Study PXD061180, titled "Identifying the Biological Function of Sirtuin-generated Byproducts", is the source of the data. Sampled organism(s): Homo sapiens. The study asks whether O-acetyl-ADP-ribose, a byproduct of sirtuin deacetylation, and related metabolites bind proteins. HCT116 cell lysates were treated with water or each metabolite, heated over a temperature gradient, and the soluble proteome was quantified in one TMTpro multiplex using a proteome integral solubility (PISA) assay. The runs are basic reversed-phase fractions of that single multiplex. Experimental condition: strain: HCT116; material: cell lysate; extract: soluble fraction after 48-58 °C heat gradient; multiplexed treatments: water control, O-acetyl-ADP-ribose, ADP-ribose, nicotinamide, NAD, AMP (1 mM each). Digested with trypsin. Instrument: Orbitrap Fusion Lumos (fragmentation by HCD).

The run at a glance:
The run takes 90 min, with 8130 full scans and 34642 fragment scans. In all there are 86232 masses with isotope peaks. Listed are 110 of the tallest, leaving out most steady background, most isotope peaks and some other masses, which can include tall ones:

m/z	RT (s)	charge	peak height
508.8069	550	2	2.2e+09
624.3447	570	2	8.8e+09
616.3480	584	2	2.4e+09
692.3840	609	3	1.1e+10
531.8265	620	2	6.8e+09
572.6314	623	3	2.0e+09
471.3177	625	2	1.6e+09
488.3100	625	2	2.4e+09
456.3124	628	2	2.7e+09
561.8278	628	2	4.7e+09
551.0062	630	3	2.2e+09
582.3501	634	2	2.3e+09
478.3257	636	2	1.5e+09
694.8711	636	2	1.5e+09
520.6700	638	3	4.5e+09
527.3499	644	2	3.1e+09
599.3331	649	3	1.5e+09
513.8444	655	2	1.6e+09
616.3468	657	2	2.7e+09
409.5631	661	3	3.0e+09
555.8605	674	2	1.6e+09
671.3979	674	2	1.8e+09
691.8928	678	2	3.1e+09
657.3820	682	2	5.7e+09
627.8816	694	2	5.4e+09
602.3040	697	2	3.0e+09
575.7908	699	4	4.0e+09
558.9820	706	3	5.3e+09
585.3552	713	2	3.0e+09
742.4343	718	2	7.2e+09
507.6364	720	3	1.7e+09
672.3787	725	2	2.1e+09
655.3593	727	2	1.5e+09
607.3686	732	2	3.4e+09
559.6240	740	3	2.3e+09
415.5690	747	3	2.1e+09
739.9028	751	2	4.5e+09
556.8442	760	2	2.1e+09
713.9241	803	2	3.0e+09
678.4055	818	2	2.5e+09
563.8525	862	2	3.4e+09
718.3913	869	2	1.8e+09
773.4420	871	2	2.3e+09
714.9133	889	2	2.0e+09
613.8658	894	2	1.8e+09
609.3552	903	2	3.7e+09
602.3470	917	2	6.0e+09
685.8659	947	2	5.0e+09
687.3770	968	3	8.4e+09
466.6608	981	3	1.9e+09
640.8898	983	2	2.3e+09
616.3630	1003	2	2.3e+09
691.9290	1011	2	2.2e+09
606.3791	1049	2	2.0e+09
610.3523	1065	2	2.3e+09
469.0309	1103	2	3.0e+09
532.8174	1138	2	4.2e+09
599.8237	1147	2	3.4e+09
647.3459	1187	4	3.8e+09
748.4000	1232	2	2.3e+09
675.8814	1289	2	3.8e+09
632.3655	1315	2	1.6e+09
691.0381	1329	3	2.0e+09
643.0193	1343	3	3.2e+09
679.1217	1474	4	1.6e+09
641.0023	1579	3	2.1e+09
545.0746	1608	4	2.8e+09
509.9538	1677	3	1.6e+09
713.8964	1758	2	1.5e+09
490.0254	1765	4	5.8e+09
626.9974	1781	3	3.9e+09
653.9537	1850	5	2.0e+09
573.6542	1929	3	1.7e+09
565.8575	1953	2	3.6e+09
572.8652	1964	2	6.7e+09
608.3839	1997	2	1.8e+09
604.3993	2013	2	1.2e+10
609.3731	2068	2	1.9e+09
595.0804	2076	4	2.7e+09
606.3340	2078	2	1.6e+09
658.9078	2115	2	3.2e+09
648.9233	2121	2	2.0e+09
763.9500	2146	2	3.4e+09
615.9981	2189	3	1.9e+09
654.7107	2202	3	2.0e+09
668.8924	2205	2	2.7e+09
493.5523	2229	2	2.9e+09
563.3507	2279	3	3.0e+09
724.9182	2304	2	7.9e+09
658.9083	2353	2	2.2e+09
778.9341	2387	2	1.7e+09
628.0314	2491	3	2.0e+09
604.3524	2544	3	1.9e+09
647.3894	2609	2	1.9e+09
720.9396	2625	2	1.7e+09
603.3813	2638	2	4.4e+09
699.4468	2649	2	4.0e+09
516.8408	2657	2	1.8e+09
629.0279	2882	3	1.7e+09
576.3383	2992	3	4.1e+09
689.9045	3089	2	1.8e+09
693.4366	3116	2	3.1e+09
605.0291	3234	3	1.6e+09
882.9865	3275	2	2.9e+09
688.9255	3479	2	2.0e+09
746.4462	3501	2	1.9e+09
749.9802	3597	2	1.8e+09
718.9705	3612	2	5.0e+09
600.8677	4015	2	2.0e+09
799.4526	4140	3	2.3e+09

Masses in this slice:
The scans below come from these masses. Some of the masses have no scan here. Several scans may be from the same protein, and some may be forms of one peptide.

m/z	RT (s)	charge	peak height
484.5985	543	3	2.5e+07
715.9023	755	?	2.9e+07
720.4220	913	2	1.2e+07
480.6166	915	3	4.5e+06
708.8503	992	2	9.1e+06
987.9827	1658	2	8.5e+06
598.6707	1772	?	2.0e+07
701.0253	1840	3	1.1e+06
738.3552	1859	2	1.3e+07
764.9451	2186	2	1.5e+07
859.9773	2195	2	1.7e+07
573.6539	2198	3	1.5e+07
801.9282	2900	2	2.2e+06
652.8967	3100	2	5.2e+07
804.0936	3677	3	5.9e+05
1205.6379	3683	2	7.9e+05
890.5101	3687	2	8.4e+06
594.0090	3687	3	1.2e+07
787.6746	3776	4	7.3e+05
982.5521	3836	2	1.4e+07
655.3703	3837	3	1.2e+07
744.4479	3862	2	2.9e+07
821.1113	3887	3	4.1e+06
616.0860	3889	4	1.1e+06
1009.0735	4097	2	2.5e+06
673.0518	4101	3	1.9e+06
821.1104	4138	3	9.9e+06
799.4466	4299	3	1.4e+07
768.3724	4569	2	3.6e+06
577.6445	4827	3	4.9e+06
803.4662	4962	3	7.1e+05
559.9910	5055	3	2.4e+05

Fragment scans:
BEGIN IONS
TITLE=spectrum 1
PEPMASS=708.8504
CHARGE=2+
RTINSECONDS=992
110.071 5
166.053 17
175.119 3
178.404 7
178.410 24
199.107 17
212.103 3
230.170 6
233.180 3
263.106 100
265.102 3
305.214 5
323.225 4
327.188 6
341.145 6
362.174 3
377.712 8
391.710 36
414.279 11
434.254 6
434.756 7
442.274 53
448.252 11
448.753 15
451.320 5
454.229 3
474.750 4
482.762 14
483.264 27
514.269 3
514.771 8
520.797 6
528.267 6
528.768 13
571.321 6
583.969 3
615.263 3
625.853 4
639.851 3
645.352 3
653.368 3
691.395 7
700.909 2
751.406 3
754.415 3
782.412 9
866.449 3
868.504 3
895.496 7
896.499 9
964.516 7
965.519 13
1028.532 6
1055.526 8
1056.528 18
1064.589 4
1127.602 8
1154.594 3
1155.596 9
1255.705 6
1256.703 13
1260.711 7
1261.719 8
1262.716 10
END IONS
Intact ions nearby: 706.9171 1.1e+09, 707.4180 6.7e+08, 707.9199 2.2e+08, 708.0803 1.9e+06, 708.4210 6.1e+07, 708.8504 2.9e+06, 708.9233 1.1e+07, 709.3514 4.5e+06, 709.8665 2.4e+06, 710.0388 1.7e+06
Fragment assignments: 166.053: y1, 263.106: y2, 362.174: y3, 442.274: b1, 653.368: b3, 782.412: b4, 391.710: b4^2, 895.496: b5, 448.252: b5^2, 1055.526: b6, 528.267: b6^2, 1154.594: b7, 199.107: y2-CH4SO, 414.279: a1, 754.415: a4, 212.103: PN internal, 341.145: PNE internal, 454.229: PNEI internal, 110.071: Imm-H, 305.214: whole tag
Candidate: [+304.2071]-HPNEIC[+57.0215]VPM[+15.9949] - 99%
Protein: Splicing factor 3A subunit 3 (SF3A3, Q12874)

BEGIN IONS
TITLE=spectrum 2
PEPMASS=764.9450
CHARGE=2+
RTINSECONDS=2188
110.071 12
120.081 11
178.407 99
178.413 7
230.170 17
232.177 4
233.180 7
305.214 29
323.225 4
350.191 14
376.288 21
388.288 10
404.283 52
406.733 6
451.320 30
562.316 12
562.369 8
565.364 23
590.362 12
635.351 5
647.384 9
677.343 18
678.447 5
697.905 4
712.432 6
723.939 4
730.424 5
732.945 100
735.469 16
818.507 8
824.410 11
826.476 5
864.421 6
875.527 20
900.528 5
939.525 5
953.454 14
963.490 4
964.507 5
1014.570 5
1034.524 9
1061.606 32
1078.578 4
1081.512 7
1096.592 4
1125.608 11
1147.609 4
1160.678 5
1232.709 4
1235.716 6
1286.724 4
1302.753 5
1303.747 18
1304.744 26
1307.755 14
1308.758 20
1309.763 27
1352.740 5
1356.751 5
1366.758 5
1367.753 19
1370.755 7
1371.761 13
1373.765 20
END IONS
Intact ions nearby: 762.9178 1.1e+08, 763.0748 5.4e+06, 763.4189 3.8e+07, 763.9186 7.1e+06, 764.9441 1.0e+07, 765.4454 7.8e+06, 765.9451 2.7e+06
Fragment assignments: 451.320: y1, 565.364: y2, 678.447: y3, 735.469: y4, 939.525: y6, 1125.608: y7, 404.283: b1, 590.362: b2, 647.384: b3, 1078.578: b7, 818.507: y5-CH4SO, 875.527: y6-CH4SO, 1061.606: y7-CH4SO, 730.424: b4-CH4SO, 900.528: b6-CH4SO, 1014.570: b7-CH4SO, 376.288: a1, 562.369: a2, 732.945: precursor-CH4SO^2, 305.214: whole tag
Candidate: [+304.2071]-VWGM[+15.9949]GLNK[+304.2071] - 99%
Protein: RCC1-like G exchanging factor-like protein (RCC1L, Q96I51)

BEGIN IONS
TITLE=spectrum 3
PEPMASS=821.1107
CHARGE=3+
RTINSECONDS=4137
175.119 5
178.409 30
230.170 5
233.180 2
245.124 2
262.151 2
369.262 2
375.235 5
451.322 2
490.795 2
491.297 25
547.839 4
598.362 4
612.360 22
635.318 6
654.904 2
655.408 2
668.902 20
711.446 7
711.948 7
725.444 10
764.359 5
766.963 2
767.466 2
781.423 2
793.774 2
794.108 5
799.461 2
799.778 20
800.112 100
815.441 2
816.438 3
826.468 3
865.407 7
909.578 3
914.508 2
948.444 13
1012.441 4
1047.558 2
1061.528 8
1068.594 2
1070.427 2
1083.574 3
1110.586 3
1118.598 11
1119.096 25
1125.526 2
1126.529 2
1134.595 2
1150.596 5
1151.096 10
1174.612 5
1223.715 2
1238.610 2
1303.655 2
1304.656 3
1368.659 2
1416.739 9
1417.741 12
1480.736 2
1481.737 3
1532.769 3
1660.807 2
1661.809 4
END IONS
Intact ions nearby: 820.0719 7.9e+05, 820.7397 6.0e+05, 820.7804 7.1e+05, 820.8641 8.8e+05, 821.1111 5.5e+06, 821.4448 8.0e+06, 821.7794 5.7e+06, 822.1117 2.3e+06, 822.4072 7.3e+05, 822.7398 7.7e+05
Fragment assignments: 175.119: y1, 262.151: y2, 375.235: y3, 635.318: y5, 764.359: y6, 865.407: y7, 1012.441: y8, 1125.526: y9, 1238.610: y10, 1480.736: y12, 369.262: b1^2, 491.297: b3^2, 547.839: b4^2, 1223.715: b5, 612.360: b5^2, 668.902: b6^2, 725.444: b7^2, 245.124: y2-NH3, 948.444: y8-CH4SO, 1061.528: y9-CH4SO, 1174.612: y10-CH4SO, 1303.655: y11-CH4SO, 1416.739: y12-CH4SO, 1660.807: y14-CH4SO, 799.778: precursor-CH4SO^3, 815.441: precursor-NH3^3, 1126.529: y9 13C, 1304.656: y11-CH4SO 13C, 1417.741: y12-CH4SO 13C, 1481.737: y12 13C, 1661.809: y14-CH4SO 13C
Candidate: [+304.2071]-K[+304.2071]EDLELIM[+15.9949]TEMEISR - 99%
Protein: Huntingtin-interacting protein K (HYPK, Q9NX55)

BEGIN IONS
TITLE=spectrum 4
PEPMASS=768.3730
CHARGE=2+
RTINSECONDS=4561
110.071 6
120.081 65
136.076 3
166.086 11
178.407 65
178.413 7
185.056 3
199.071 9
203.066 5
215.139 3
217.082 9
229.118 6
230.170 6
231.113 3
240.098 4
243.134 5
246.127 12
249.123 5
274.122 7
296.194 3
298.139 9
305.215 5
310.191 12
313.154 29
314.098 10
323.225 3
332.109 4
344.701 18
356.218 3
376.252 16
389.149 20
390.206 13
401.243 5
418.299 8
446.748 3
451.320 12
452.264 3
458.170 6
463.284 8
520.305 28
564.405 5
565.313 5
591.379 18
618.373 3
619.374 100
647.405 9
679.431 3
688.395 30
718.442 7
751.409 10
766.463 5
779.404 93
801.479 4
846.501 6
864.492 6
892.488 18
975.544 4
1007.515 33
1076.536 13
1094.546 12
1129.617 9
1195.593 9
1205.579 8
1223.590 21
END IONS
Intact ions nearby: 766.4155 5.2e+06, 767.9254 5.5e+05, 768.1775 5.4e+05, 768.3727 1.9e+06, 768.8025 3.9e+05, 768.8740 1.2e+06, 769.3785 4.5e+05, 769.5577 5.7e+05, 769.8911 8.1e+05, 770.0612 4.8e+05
Fragment assignments: 166.086: y1, 313.154: y2, 376.252: b1, 463.284: b2, 520.305: b3, 619.374: b4, 779.404: b5, 892.488: b6, 1007.515: b7, 1094.546: b8, 1223.590: b9, 1076.536: b8-H2O, 1205.579: b9-H2O, 591.379: a4, 751.409: a5, 864.492: a6, 1195.593: a9, 185.056: DS-H2O internal, 199.071: SE-H2O internal, 203.066: DS internal, 217.082: SE internal, 229.118: ID internal, 246.127: C[+57.0215]I-CO internal, 274.122: C[+57.0215]I internal, 314.098: DSE-H2O internal, 332.109: DSE internal, 389.149: C[+57.0215]ID internal, 120.081: Imm-F, 305.215: whole tag
Candidate: [+304.2071]-ASGVC[+57.0215]IDSEFF - 99%
Protein: Secernin-1 (SCRN1, Q12765)

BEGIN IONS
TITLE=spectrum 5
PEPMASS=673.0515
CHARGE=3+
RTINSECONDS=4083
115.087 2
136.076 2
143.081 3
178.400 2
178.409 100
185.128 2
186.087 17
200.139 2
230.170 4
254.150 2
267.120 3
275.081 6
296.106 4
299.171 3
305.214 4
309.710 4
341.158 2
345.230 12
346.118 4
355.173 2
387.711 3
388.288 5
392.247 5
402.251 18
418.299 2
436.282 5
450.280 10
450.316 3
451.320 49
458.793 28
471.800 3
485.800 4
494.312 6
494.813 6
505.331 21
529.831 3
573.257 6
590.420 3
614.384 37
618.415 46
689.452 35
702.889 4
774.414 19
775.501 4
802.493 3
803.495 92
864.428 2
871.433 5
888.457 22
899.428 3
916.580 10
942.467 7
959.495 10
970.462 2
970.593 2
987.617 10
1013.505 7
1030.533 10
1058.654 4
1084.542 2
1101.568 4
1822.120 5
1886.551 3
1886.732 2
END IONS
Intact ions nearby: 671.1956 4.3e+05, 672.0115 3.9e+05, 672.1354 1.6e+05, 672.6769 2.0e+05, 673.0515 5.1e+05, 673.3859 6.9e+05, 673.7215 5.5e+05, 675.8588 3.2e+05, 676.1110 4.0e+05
Fragment assignments: 451.320: y1, 614.384: y2, 774.414: y3, 387.711: y3^2, 888.457: y4, 959.495: y5, 1030.533: y6, 1101.568: y7, 392.247: b1, 505.331: b2, 618.415: b3, 689.452: b4, 803.495: b5, 916.580: b6, 987.617: b7, 1058.654: b8, 871.433: y4-NH3, 942.467: y5-NH3, 1013.505: y6-NH3, 1084.542: y7-NH3, 970.593: b7-NH3, 590.420: a3, 775.501: a5, 115.087: AA-CO internal, 143.081: AA internal, 185.128: IA internal, 186.087: AN internal, 275.081: NC[+57.0215] internal, 299.171: IAN internal, 346.118: ANC[+57.0215] internal, 136.076: Imm-Y, 305.214: whole tag
Candidate: [+304.2071]-SLIANLAAANC[+57.0215]YK[+304.2071] - 99%
Protein: Adenosine kinase (ADK, P55263)

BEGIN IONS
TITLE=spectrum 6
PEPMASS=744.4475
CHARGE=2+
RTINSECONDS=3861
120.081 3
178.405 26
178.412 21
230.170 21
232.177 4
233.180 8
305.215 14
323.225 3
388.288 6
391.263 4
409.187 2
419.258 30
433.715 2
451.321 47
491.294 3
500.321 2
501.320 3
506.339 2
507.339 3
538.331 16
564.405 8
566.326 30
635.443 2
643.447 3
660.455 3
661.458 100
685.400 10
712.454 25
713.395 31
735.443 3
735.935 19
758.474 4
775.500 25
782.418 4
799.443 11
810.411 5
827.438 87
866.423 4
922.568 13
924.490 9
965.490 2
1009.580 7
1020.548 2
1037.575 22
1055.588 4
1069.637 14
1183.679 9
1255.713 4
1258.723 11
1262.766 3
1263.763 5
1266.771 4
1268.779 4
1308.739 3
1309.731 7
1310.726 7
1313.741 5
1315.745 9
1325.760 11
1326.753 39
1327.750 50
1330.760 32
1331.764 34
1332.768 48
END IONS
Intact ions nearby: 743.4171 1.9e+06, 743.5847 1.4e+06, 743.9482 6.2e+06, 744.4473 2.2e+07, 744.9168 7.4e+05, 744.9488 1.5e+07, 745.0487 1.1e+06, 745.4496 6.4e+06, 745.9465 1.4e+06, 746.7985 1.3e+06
Fragment assignments: 451.321: y1, 564.405: y2, 661.458: y3, 775.500: y4, 922.568: y5, 1069.637: y6, 419.258: b1, 566.326: b2, 713.395: b3, 827.438: b4, 924.490: b5, 1037.575: b6, 643.447: y3-H2O, 758.474: y4-NH3, 810.411: b4-NH3, 1020.548: b6-NH3, 391.263: a1, 538.331: a2, 685.400: a3, 799.443: a4, 1009.580: a6, 735.443: precursor-H2O^2, 735.935: precursor-NH3^2, 409.187: FFN internal, 120.081: Imm-F, 305.215: whole tag
Candidate: [+304.2071]-NFFNPLK[+304.2071] - 99%
Protein: Nucleosome assembly protein 1-like 4 (NAP1L4, Q99733)

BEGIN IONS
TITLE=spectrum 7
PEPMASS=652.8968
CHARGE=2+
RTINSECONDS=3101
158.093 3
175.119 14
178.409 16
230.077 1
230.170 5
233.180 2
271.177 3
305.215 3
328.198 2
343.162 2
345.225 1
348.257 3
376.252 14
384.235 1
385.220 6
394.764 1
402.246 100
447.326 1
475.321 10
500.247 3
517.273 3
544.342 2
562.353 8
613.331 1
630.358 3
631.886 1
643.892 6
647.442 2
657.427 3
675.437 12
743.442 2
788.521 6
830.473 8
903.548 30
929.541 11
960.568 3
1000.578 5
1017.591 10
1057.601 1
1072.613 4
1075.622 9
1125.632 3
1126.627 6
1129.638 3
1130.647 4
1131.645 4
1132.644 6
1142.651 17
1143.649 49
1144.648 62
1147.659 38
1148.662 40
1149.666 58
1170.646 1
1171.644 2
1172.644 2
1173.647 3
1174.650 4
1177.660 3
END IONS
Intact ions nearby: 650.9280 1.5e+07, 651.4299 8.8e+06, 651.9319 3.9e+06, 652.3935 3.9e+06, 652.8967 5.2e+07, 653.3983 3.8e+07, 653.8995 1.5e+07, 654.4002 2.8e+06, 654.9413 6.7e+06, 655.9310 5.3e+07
Fragment assignments: 175.119: y1, 345.225: y3, 402.246: y4, 517.273: y5, 630.358: y6, 743.442: y7, 830.473: y8, 929.541: y9, 376.252: b1, 475.321: b2, 562.353: b3, 675.437: b4, 788.521: b5, 903.548: b6, 960.568: b7, 1017.591: b8, 158.093: y1-NH3, 271.177: y2-NH3, 328.198: y3-NH3, 384.235: y4-H2O, 385.220: y4-NH3, 500.247: y5-NH3, 613.331: y6-NH3, 544.342: b3-H2O, 657.427: b4-H2O, 348.257: a1, 447.326: a2, 647.442: a4, 643.892: precursor-H2O^2, 230.077: DGG internal, 343.162: LDGG internal, 305.215: whole tag
Candidate: [+304.2071]-AVSLLDGGLR - 99%
Protein: Isoform 2 of 3-mercaptopyruvate sulfurtransferase (MPST, P25325-2) (or a close relative)

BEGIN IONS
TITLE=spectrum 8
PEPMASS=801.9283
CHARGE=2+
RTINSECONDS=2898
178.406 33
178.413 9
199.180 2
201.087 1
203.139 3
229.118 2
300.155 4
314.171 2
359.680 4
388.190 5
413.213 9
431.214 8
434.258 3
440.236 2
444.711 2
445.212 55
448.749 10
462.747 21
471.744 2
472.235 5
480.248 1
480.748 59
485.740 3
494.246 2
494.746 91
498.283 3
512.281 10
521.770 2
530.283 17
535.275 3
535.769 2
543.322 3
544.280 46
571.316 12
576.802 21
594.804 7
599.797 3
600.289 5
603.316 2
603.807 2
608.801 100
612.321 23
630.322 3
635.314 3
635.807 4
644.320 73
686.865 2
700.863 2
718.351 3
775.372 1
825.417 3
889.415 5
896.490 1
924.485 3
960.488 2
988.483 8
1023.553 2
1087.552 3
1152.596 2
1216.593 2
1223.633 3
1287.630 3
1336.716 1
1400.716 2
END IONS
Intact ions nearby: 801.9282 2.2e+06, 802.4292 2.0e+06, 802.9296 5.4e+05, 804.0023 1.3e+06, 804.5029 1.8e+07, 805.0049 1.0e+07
Fragment assignments: 203.139: y2, 434.258: b1, 571.316: b2, 718.351: b3, 775.372: b4, 889.415: b5, 988.483: b6, 494.746: b6^2, 1087.552: b7, 544.280: b7^2, 1216.593: b8, 608.801: b8^2, 1287.630: b9, 644.320: b9^2, 1400.716: b10, 700.863: b10^2, 825.417: b5-CH4SO, 924.485: b6-CH4SO, 485.740: b6-H2O^2, 1023.553: b7-CH4SO, 535.275: b7-H2O^2, 535.769: b7-NH3^2, 1152.596: b8-CH4SO, 599.797: b8-H2O^2, 600.289: b8-NH3^2, 1223.633: b9-CH4SO, 635.314: b9-H2O^2, 635.807: b9-NH3^2, 1336.716: b10-CH4SO, 543.322: a2, 960.488: a6, 201.087: EA internal, 229.118: VE internal, 300.155: VEA internal, 314.171: EAL internal
Candidate: [+304.2071]-EHM[+15.9949]GNVVEALIA - 99%
Protein: Huntingtin-interacting protein K (HYPK, Q9NX55)

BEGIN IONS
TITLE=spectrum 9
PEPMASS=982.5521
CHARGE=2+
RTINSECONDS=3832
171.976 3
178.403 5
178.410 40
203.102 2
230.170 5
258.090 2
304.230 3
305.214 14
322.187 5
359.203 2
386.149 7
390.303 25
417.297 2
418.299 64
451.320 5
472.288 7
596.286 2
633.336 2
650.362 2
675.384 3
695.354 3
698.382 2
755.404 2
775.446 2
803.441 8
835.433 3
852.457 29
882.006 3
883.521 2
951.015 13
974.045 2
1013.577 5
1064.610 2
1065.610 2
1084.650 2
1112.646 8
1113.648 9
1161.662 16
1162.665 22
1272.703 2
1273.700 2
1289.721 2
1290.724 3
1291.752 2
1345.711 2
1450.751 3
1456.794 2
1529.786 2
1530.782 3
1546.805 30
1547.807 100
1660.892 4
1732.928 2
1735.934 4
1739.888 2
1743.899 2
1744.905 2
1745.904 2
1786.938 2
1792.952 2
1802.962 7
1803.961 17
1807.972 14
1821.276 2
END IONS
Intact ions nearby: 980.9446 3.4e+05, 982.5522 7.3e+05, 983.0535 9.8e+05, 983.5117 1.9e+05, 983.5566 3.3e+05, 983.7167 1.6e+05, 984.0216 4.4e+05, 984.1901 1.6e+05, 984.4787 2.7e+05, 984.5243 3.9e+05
Fragment assignments: 203.102: y2, 359.203: y3, 472.288: y4, 698.382: y6, 755.404: y7, 852.457: y8, 1064.610: y10, 1161.662: y11, 1289.721: y12, 1546.805: y14, 418.299: b1, 675.384: b3, 803.441: b4, 1013.577: b6, 1112.646: b7, 835.433: y8-NH3, 1272.703: y12-NH3, 1529.786: y14-NH3, 390.303: a1, 775.446: a4, 1084.650: a7, 974.045: precursor-NH3^2, 386.149: PC[+57.0215]Q internal, 596.286: PC[+57.0215]QPL internal, 650.362: PGPELR internal, 695.354: PC[+57.0215]QPLV internal, 305.214: whole tag, 1065.610: y10 13C, 1113.648: b7 13C, 1162.665: y11 13C, 1273.700: y12-NH3 13C, 1530.782: y14-NH3 13C
Candidate: [+304.2071]-LPC[+57.0215]QPLVPGPELRPS - 99%
Protein: LIM domain-containing protein 1 (LIMD1, Q9UGP4)

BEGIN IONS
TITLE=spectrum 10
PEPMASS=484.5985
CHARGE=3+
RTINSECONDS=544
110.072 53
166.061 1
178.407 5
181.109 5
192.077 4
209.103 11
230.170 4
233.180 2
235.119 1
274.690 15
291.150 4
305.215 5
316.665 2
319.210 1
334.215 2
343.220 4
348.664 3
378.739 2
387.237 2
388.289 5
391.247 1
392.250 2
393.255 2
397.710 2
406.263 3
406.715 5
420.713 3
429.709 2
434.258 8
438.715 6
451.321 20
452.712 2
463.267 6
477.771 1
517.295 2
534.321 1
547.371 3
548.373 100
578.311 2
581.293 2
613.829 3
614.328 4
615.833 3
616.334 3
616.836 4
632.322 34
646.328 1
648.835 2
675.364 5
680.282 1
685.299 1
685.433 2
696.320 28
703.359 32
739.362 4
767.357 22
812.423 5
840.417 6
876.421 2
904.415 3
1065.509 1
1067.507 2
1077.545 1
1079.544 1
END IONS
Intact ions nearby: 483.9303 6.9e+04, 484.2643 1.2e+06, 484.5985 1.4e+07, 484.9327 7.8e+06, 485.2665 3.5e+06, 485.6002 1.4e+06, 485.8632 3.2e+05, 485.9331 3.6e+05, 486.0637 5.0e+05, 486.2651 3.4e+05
Fragment assignments: 451.321: y1, 548.373: y2, 274.690: y2^2, 685.433: y3, 343.220: y3^2, 378.739: y4^2, 434.258: b1, 581.293: b2, 696.320: b3, 767.357: b4, 904.415: b5, 452.712: b5^2, 517.295: b2-CH4SO, 632.322: b3-CH4SO, 703.359: b4-CH4SO, 840.417: b5-CH4SO, 406.263: a1, 739.362: a4, 876.421: a5, 463.267: precursor-CH4SO^3, 181.109: AH-CO internal, 209.103: AH internal, 235.119: HP internal, 110.072: Imm-H, 305.215: whole tag
Candidate: [+304.2071]-EM[+15.9949]DAHPK[+304.2071] - 99%
Protein: LIM domain-containing protein 1 (LIMD1, Q9UGP4)

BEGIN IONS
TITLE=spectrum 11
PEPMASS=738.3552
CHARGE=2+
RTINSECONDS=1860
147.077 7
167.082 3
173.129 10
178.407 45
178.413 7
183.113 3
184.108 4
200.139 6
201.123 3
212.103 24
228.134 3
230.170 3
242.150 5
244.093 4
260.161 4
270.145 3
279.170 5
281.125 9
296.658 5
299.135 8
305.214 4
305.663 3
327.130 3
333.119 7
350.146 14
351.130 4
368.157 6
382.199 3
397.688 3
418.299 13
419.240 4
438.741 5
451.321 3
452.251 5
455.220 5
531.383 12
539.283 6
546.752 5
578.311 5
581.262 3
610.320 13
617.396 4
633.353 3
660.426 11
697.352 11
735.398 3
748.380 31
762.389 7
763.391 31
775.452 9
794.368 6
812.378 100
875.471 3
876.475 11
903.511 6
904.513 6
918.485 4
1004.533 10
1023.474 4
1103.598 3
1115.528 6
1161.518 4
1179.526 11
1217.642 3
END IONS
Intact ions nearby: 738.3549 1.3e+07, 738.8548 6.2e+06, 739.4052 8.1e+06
Fragment assignments: 279.170: y2, 452.251: b1, 539.283: b2, 610.320: b3, 697.352: b4, 812.378: b5, 1023.474: b7, 633.353: b4-CH4SO, 748.380: b5-CH4SO, 794.368: b5-H2O, 1179.526: b9-H2O, 281.125: PNS-H2O internal, 299.135: PNS internal, 327.130: DPN internal, 305.214: whole tag
Candidate: [+304.2071]-M[+15.9949]SASDPNSSIF - 99%
Protein: Tryptophan--tRNA ligase, cytoplasmic (WARS1, P23381)

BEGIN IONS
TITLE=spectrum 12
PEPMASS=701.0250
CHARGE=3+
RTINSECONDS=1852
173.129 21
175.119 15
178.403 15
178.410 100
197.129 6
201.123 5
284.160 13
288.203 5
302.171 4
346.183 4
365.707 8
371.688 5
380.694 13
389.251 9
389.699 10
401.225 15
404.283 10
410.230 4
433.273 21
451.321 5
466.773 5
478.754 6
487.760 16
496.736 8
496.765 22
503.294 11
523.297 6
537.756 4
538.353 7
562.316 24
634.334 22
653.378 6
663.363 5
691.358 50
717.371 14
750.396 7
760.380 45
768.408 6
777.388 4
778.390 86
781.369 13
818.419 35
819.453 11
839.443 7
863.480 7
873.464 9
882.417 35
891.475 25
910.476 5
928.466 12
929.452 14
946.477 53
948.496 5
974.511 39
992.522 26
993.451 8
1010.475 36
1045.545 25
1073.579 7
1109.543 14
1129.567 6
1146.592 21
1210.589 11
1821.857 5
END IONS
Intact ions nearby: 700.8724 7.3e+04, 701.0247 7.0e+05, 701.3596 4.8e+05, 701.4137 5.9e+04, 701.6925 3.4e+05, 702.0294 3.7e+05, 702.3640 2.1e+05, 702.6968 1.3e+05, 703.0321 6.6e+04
Fragment assignments: 175.119: y1, 288.203: y2, 389.251: y3, 503.294: y4, 634.334: y5, 781.369: y6, 882.417: y7, 1010.475: y8, 1109.543: y9, 1210.589: y10, 433.273: b1, 562.316: b2, 691.358: b3, 778.390: b4, 891.475: b5, 992.522: b6, 717.371: y6-CH4SO, 818.419: y7-CH4SO, 946.477: y8-CH4SO, 993.451: y8-NH3, 496.736: y8-H2O^2, 1045.545: y9-CH4SO, 1146.592: y10-CH4SO, 760.380: b4-H2O, 873.464: b5-H2O, 974.511: b6-H2O, 1073.579: b7-H2O, 663.363: a3, 750.396: a4, 863.480: a5, 173.129: SI-CO internal, 201.123: SI internal, 284.160: SIT-H2O internal, 302.171: SIT internal
Candidate: [+304.2071]-QEESITVQTM[+15.9949]MNTLR - 95%
Protein: Secernin-1 (SCRN1, Q12765)

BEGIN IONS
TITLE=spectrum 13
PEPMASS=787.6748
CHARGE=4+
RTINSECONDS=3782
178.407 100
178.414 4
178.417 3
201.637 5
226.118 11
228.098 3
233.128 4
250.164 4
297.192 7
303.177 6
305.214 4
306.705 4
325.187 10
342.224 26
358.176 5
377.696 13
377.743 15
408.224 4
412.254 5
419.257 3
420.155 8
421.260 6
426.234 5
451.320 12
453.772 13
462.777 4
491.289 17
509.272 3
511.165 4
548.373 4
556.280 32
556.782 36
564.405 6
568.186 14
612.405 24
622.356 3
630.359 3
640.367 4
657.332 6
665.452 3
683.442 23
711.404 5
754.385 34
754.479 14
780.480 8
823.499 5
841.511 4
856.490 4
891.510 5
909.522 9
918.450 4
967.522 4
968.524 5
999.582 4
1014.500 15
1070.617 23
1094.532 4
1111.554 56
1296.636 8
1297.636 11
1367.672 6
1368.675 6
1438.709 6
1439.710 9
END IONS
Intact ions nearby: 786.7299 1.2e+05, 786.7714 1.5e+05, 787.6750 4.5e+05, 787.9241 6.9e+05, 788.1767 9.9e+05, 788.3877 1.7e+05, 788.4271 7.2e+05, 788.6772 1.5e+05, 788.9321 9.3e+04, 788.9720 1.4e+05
Fragment assignments: 303.177: y2, 657.332: y5, 754.385: y6, 377.696: y6^2, 1014.500: y8, 1111.554: y9, 556.280: y9^2, 1296.636: y11, 1367.672: y12, 1438.709: y13, 612.405: b3, 683.442: b4, 754.479: b5, 841.511: b6, 999.582: b8, 1070.617: b9, 1094.532: y9-NH3, 823.499: b6-H2O, 226.118: GAP internal, 325.187: PGAV internal, 358.176: PPY internal, 426.234: PGAVT internal, 305.214: whole tag, 556.782: y9^2 13C, 1297.636: y11 13C, 1368.675: y12 13C, 1439.710: y13 13C
Candidate: [+304.2071]-PPLAASTGAPGAVTTLAAGQPPYPPQEQR - 99%
Protein: LIM domain-containing protein 1 (LIMD1, Q9UGP4)

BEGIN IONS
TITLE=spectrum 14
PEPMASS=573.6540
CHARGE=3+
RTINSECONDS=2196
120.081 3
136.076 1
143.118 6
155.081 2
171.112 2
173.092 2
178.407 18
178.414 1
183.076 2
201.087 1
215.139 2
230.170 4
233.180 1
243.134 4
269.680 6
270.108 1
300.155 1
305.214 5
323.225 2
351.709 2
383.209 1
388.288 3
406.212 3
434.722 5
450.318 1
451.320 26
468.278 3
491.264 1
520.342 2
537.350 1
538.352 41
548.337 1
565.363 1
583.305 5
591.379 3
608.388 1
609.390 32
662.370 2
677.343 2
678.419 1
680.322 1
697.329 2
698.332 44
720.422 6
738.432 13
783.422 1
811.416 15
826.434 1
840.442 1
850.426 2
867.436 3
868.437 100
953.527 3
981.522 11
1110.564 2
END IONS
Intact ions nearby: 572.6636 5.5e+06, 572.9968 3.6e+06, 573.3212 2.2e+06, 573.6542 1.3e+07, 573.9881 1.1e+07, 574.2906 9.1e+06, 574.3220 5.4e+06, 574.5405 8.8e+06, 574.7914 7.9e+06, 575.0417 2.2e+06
Fragment assignments: 451.320: y1, 538.352: y2, 269.680: y2^2, 609.390: y3, 738.432: y4, 468.278: b1, 583.305: b2, 698.332: b3, 811.416: b4, 868.437: b5, 981.522: b6, 1110.564: b7, 520.342: y2-H2O, 591.379: y3-H2O, 720.422: y4-H2O, 680.322: b3-H2O, 850.426: b5-H2O, 783.422: a4, 840.442: a5, 953.527: a6, 143.118: LG-CO internal, 171.112: LG internal, 173.092: EA-CO internal, 183.076: EA-H2O internal, 201.087: EA internal, 215.139: LE-CO internal, 243.134: LE internal, 300.155: GLE internal, 136.076: Imm-Y, 305.214: whole tag
Candidate: [+304.2071]-YDDLGLEASK[+304.2071] - 99%
Protein: LIM domain-containing protein 1 (LIMD1, Q9UGP4)

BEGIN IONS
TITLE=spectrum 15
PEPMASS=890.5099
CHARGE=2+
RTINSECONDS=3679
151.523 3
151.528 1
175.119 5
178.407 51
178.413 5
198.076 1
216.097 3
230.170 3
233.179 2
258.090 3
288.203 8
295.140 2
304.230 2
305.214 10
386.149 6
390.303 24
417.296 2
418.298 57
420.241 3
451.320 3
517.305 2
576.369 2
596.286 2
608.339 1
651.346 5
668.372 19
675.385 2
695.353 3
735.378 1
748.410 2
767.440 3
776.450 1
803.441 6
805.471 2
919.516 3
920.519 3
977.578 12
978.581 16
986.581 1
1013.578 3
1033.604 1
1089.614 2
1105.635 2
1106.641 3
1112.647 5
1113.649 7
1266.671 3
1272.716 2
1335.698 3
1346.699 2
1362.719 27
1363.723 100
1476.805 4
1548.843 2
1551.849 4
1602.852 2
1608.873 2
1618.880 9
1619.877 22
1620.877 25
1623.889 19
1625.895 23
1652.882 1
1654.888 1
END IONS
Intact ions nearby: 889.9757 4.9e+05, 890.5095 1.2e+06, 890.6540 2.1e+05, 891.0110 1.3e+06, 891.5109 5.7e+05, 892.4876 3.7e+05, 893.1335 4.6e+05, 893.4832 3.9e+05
Compared with scan 9, this peptide measures about 184.08 Da lighter. Shared peaks include that scan's b1, b3, b4, b6 and b7. Shifted by that mass: scan 9's y3 to 175.119 (y1 here), y4 to 288.203 (y2 here), y8 to 668.372 (y6 here), y11 to 977.578 (y9 here), y12 to 1105.635 (y10 here).
Fragment assignments: 175.119: y1, 288.203: y2, 668.372: y6, 767.440: y7, 977.578: y9, 1105.635: y10, 1362.719: y12, 418.298: b1, 675.385: b3, 803.441: b4, 1013.578: b6, 1112.647: b7, 651.346: y6-NH3, 390.303: a1, 386.149: PC[+57.0215]Q internal, 596.286: PC[+57.0215]QPL internal, 695.353: PC[+57.0215]QPLV internal, 305.214: whole tag
Candidate: [+304.2071]-LPC[+57.0215]QPLVPGPELR - 99%
Protein: LIM domain-containing protein 1 (LIMD1, Q9UGP4)

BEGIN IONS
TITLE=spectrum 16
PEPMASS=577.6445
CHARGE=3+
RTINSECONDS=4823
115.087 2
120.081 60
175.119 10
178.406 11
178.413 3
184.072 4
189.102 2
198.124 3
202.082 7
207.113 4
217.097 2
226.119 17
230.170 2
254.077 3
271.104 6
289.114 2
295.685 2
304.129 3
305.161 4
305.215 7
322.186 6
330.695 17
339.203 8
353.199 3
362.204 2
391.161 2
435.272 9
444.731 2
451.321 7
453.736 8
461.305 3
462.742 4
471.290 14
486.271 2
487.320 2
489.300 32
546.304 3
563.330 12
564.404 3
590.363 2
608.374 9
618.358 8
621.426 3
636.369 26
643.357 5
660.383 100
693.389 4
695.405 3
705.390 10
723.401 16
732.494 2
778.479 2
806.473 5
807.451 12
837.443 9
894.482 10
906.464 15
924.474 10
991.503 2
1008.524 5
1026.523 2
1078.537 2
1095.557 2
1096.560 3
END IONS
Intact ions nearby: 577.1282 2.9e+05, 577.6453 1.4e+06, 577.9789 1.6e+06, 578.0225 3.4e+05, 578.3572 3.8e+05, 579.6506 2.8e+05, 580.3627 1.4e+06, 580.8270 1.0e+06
Fragment assignments: 175.119: y1, 322.186: y2, 435.272: y3, 563.330: y4, 660.383: y5, 330.695: y5^2, 807.451: y6, 894.482: y7, 1008.524: y8, 1095.557: y9, 489.300: b2, 636.369: b3, 723.401: b4, 837.443: b5, 924.474: b6, 305.161: y2-NH3, 546.304: y4-NH3, 643.357: y5-NH3, 991.503: y8-NH3, 1078.537: y9-NH3, 471.290: b2-H2O, 618.358: b3-H2O, 705.390: b4-H2O, 906.464: b6-H2O, 461.305: a2, 608.374: a3, 695.405: a4, 184.072: SN-H2O internal, 198.124: PQ-CO internal, 202.082: SN internal, 226.119: PQ internal, 271.104: SNS-H2O internal, 289.114: SNS internal, 339.203: PQI internal, 486.271: FPQI internal, 120.081: Imm-F, 305.215: whole tag, 1096.560: y9 13C
Candidate: [+304.2071]-PSFSNSFPQIFR - 99%
Protein: Tryptophan--tRNA ligase, cytoplasmic (WARS1, P23381)

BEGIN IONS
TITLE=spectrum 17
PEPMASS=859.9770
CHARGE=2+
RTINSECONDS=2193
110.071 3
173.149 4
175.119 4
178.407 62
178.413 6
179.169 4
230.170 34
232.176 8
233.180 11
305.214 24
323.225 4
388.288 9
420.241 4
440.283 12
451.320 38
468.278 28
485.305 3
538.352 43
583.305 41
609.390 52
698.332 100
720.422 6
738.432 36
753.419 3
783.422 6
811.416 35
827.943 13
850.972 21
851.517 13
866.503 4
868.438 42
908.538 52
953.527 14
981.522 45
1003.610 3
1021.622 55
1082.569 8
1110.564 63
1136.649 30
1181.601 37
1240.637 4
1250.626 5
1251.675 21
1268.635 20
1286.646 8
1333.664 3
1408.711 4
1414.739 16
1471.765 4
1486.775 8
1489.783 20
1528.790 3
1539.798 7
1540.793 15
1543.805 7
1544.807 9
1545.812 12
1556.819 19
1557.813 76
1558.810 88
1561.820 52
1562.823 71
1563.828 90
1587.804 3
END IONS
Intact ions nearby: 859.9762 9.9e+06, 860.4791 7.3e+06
The same neutral mass as scan 14, at another charge and at about the same time. Recurring here: that scan's b4, b5, b6, b7, y1, y2, y3 and y4.
Fragment assignments: 451.320: y1, 538.352: y2, 609.390: y3, 738.432: y4, 851.517: y5, 908.538: y6, 1021.622: y7, 1136.649: y8, 1251.675: y9, 468.278: b1, 583.305: b2, 698.332: b3, 811.416: b4, 868.438: b5, 981.522: b6, 1110.564: b7, 1181.601: b8, 1268.635: b9, 720.422: y4-H2O, 1003.610: y7-H2O, 1250.626: b9-H2O, 440.283: a1, 783.422: a4, 953.527: a6, 1082.569: a7, 1240.637: a9, 850.972: precursor-H2O^2, 305.214: whole tag
Candidate: [+304.2071]-YDDLGLEASK[+304.2071] - 99%
Protein: LIM domain-containing protein 1 (LIMD1, Q9UGP4)

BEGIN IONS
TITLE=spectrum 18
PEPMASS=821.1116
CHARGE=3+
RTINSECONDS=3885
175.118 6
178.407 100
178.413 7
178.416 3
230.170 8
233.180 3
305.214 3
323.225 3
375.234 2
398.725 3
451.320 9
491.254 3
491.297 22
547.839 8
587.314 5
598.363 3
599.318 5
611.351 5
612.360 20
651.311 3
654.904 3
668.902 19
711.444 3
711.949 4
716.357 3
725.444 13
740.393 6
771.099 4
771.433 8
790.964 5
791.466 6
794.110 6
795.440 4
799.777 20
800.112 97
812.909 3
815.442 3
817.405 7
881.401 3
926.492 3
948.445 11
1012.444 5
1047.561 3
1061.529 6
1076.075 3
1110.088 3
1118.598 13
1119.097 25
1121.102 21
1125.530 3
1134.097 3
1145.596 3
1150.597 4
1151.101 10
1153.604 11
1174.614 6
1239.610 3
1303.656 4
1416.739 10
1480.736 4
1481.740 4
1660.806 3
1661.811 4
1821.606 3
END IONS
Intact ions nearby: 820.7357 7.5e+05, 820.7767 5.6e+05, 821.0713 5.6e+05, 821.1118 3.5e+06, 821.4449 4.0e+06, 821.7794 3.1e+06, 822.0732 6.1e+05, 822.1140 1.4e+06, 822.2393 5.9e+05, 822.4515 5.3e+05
The same precursor as scan 3, but 4 min earlier. A modification may sit on another residue here, which would move the fragments between the two sites. Shared peaks include that scan's b5^2, b6^2, b7^2, y1, y3, y8, y9 and y12.
Fragment assignments: 175.118: y1, 375.234: y3, 651.311: y5, 881.401: y7, 1012.444: y8, 1125.530: y9, 1480.736: y12, 491.297: b3^2, 547.839: b4^2, 612.360: b5^2, 668.902: b6^2, 725.444: b7^2, 790.964: b8^2, 587.314: y5-CH4SO, 716.357: y6-CH4SO, 817.405: y7-CH4SO, 948.445: y8-CH4SO, 1061.529: y9-CH4SO, 1174.614: y10-CH4SO, 1303.656: y11-CH4SO, 1416.739: y12-CH4SO, 1660.806: y14-CH4SO, 799.777: precursor-CH4SO^3, 815.442: precursor-NH3^3, 305.214: whole tag, 791.466: b8^2 13C, 1481.740: y12 13C, 1661.811: y14-CH4SO 13C
Candidate: [+304.2071]-K[+304.2071]EDLELIMTEM[+15.9949]EISR - 99%
Protein: Huntingtin-interacting protein K (HYPK, Q9NX55)

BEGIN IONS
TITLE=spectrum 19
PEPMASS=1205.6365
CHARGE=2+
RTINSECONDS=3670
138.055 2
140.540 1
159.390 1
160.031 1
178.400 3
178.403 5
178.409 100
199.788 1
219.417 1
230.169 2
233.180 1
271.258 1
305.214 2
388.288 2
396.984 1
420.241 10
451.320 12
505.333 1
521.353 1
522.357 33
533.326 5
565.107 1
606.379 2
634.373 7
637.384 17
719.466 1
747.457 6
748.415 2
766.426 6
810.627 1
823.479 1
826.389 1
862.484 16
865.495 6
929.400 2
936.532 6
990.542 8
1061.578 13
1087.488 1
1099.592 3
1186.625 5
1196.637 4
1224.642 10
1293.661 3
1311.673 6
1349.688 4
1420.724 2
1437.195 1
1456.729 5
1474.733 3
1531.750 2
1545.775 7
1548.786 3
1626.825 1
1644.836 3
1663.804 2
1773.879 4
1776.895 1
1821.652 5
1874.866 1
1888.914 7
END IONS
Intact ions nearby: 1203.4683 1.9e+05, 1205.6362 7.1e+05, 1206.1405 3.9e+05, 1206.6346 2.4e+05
Fragment assignments: 451.320: y1, 522.357: y2, 637.384: y3, 766.426: y4, 865.495: y5, 936.532: y6, 1099.592: y7, 1186.625: y8, 1349.688: y9, 1420.724: y10, 1548.786: y11, 1663.804: y12, 1776.895: y13, 420.241: b1, 533.326: b2, 634.373: b3, 747.457: b4, 862.484: b5, 990.542: b6, 1061.578: b7, 1224.642: b8, 1311.673: b9, 1474.733: b10, 1545.775: b11, 1644.836: b12, 1773.879: b13, 1888.914: b14, 748.415: y4-H2O, 1531.750: y11-NH3, 1293.661: b9-H2O, 1456.729: b10-H2O, 1626.825: b12-H2O, 505.333: a2, 606.379: a3, 719.466: a4, 1196.637: precursor-H2O^2, 305.214: whole tag
Candidate: [+304.2071]-DLTLDQAYSYAVEN[+0.9840]AK[+304.2071] - 99%
Protein: Tryptophan--tRNA ligase, cytoplasmic (WARS1, P23381)

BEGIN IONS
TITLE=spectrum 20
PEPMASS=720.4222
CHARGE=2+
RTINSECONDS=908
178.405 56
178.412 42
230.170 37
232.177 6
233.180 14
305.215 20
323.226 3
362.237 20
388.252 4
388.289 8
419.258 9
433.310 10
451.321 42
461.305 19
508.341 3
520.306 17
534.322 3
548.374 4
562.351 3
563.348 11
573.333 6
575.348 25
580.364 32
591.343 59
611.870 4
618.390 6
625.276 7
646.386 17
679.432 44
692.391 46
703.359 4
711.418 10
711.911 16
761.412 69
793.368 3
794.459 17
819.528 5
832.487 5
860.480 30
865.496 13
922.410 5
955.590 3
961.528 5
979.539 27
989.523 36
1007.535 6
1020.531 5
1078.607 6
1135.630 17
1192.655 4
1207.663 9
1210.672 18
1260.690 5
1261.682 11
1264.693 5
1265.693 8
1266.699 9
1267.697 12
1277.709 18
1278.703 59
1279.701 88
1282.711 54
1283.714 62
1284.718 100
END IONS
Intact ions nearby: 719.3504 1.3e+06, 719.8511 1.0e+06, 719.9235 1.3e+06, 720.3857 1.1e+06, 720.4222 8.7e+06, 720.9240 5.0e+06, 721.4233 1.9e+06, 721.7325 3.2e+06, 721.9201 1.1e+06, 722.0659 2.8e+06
Fragment assignments: 451.321: y1, 580.364: y2, 679.432: y3, 794.459: y4, 865.496: y5, 979.539: y6, 1078.607: y7, 362.237: b1, 461.305: b2, 575.348: b3, 646.386: b4, 761.412: b5, 860.480: b6, 989.523: b7, 562.351: y2-H2O, 961.528: y6-H2O, 433.310: a2, 618.390: a4, 832.487: a6, 711.418: precursor-H2O^2, 711.911: precursor-NH3^2, 305.215: whole tag
Candidate: [+304.2071]-GVNADVEK[+304.2071] - 99%
Protein: DnaJ homolog subfamily C member 3 (DNAJC3, Q13217)

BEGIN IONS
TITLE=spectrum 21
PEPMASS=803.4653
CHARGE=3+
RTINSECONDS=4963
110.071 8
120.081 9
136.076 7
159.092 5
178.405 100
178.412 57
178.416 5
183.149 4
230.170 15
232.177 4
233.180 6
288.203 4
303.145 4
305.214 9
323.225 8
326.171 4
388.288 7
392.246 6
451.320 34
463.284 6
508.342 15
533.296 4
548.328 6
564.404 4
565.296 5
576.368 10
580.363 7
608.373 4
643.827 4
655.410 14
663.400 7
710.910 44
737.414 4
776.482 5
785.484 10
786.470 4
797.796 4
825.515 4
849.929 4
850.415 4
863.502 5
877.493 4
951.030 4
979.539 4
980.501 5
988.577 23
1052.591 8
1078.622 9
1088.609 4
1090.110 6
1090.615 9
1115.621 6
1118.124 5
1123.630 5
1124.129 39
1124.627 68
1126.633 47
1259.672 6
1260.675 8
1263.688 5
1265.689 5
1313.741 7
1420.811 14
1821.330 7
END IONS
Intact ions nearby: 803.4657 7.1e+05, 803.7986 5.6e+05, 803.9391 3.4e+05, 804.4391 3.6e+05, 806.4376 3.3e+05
Fragment assignments: 451.320: y1, 508.342: y2, 655.410: y3, 825.515: y5, 988.577: y6, 1313.741: y9, 392.246: b1, 463.284: b2, 576.368: b3, 663.400: b4, 776.482: b5, 548.328: b7^2, 1420.811: b10, 710.910: b10^2, 877.493: b13^2, 951.030: b14^2, 979.539: b15^2, 1078.622: b7-NH3, 797.796: precursor-NH3^3, 326.171: PID internal, 120.081: Imm-F, 136.076: Imm-Y, 305.214: whole tag
Candidate: [+304.2071]-SAISIYRPIDYGIFGK[+304.2071] - 99%
Protein: Exophilin-5 (EXPH5, Q8NEV8)

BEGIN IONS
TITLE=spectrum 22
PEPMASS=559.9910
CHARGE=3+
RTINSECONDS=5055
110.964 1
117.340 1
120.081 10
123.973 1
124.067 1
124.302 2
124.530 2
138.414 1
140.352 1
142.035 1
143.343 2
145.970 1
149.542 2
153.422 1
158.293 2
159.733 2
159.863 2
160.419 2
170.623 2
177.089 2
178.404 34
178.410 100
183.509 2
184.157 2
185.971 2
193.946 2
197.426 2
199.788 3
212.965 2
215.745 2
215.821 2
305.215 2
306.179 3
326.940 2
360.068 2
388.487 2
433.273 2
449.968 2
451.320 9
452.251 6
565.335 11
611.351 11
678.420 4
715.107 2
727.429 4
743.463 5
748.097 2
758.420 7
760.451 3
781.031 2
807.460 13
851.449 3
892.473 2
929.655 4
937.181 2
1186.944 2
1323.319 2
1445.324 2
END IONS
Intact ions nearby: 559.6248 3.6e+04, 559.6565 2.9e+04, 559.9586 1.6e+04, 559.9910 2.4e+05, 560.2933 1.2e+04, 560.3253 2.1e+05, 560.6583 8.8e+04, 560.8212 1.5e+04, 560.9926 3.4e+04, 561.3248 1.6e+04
Fragment assignments: 451.320: y1, 611.351: y2, 306.179: y2^2, 758.420: y3, 452.251: b1, 565.335: b2, 678.420: b3, 807.460: b4, 743.463: b4-CH4SO, 120.081: Imm-F, 305.215: whole tag
Candidate: [+304.2071]-M[+15.9949]LLELFC[+57.0215]K[+304.2071] - 99%
Protein: Glutathione S-transferase omega-2 (GSTO2, Q9H4Y5)

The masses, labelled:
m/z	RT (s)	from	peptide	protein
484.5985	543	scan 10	[+304.2071]-EM[+15.9949]DAHPK[+304.2071]	LIMD1
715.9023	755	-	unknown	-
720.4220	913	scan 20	[+304.2071]-GVNADVEK[+304.2071]	DNAJC3
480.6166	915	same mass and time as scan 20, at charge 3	[+304.2071]-GVNADVEK[+304.2071]	DNAJC3
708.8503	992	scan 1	[+304.2071]-HPNEIC[+57.0215]VPM[+15.9949]	SF3A3
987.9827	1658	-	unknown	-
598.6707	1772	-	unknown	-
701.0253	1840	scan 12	[+304.2071]-QEESITVQTM[+15.9949]MNTLR	SCRN1
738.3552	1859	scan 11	[+304.2071]-M[+15.9949]SASDPNSSIF	WARS1
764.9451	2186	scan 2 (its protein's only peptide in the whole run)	[+304.2071]-VWGM[+15.9949]GLNK[+304.2071]	RCC1L (rests on one peptide)
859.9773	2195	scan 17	[+304.2071]-YDDLGLEASK[+304.2071]	LIMD1
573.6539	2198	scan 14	[+304.2071]-YDDLGLEASK[+304.2071]	LIMD1
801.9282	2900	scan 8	[+304.2071]-EHM[+15.9949]GNVVEALIA	HYPK
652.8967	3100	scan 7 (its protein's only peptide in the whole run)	[+304.2071]-AVSLLDGGLR	MPST (or a close relative) (rests on one peptide)
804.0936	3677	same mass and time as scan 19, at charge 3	[+304.2071]-DLTLDQAYSYAVEN[+0.9840]AK[+304.2071]	WARS1
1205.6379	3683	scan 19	[+304.2071]-DLTLDQAYSYAVEN[+0.9840]AK[+304.2071]	WARS1
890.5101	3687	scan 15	[+304.2071]-LPC[+57.0215]QPLVPGPELR	LIMD1
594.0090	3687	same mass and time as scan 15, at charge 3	[+304.2071]-LPC[+57.0215]QPLVPGPELR	LIMD1
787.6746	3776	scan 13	[+304.2071]-PPLAASTGAPGAVTTLAAGQPPYPPQEQR	LIMD1
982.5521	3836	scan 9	[+304.2071]-LPC[+57.0215]QPLVPGPELRPS	LIMD1
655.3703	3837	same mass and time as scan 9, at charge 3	[+304.2071]-LPC[+57.0215]QPLVPGPELRPS	LIMD1
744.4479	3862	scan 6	[+304.2071]-NFFNPLK[+304.2071]	NAP1L4
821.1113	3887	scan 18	[+304.2071]-K[+304.2071]EDLELIMTEM[+15.9949]EISR	HYPK
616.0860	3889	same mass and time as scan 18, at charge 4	[+304.2071]-K[+304.2071]EDLELIMTEM[+15.9949]EISR	HYPK
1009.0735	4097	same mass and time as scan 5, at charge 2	[+304.2071]-SLIANLAAANC[+57.0215]YK[+304.2071]	ADK
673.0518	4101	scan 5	[+304.2071]-SLIANLAAANC[+57.0215]YK[+304.2071]	ADK
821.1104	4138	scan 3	[+304.2071]-K[+304.2071]EDLELIM[+15.9949]TEMEISR	HYPK
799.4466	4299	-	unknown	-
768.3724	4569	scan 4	[+304.2071]-ASGVC[+57.0215]IDSEFF	SCRN1
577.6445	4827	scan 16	[+304.2071]-PSFSNSFPQIFR	WARS1
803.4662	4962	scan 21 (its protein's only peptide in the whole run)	[+304.2071]-SAISIYRPIDYGIFGK[+304.2071]	EXPH5 (rests on one peptide)
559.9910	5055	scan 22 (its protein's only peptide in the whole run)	[+304.2071]-M[+15.9949]LLELFC[+57.0215]K[+304.2071]	GSTO2 (rests on one peptide)

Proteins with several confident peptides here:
- Scans 3, 8 and 18: 2 peptides of Huntingtin-interacting protein K (HYPK, Q9NX55). These scans cover residues 84-98 and 107-118 of its 121 residues.
- Scans 4 and 12: 2 peptides of Secernin-1 (SCRN1, Q12765). These scans cover residues 245-259 and 262-272 of its 414 residues.
- Scans 9, 10, 13, 14, 15 and 17: 5 peptides of LIM domain-containing protein 1 (LIMD1, Q9UGP4). These scans cover residues 4-13, 105-133, 429-443 and 459-465 of its 676 residues.
- Scans 11, 16 and 19: 3 peptides of Tryptophan--tRNA ligase, cytoplasmic (WARS1, P23381). These scans cover residues 205-220, 287-298 and 350-360 of its 471 residues.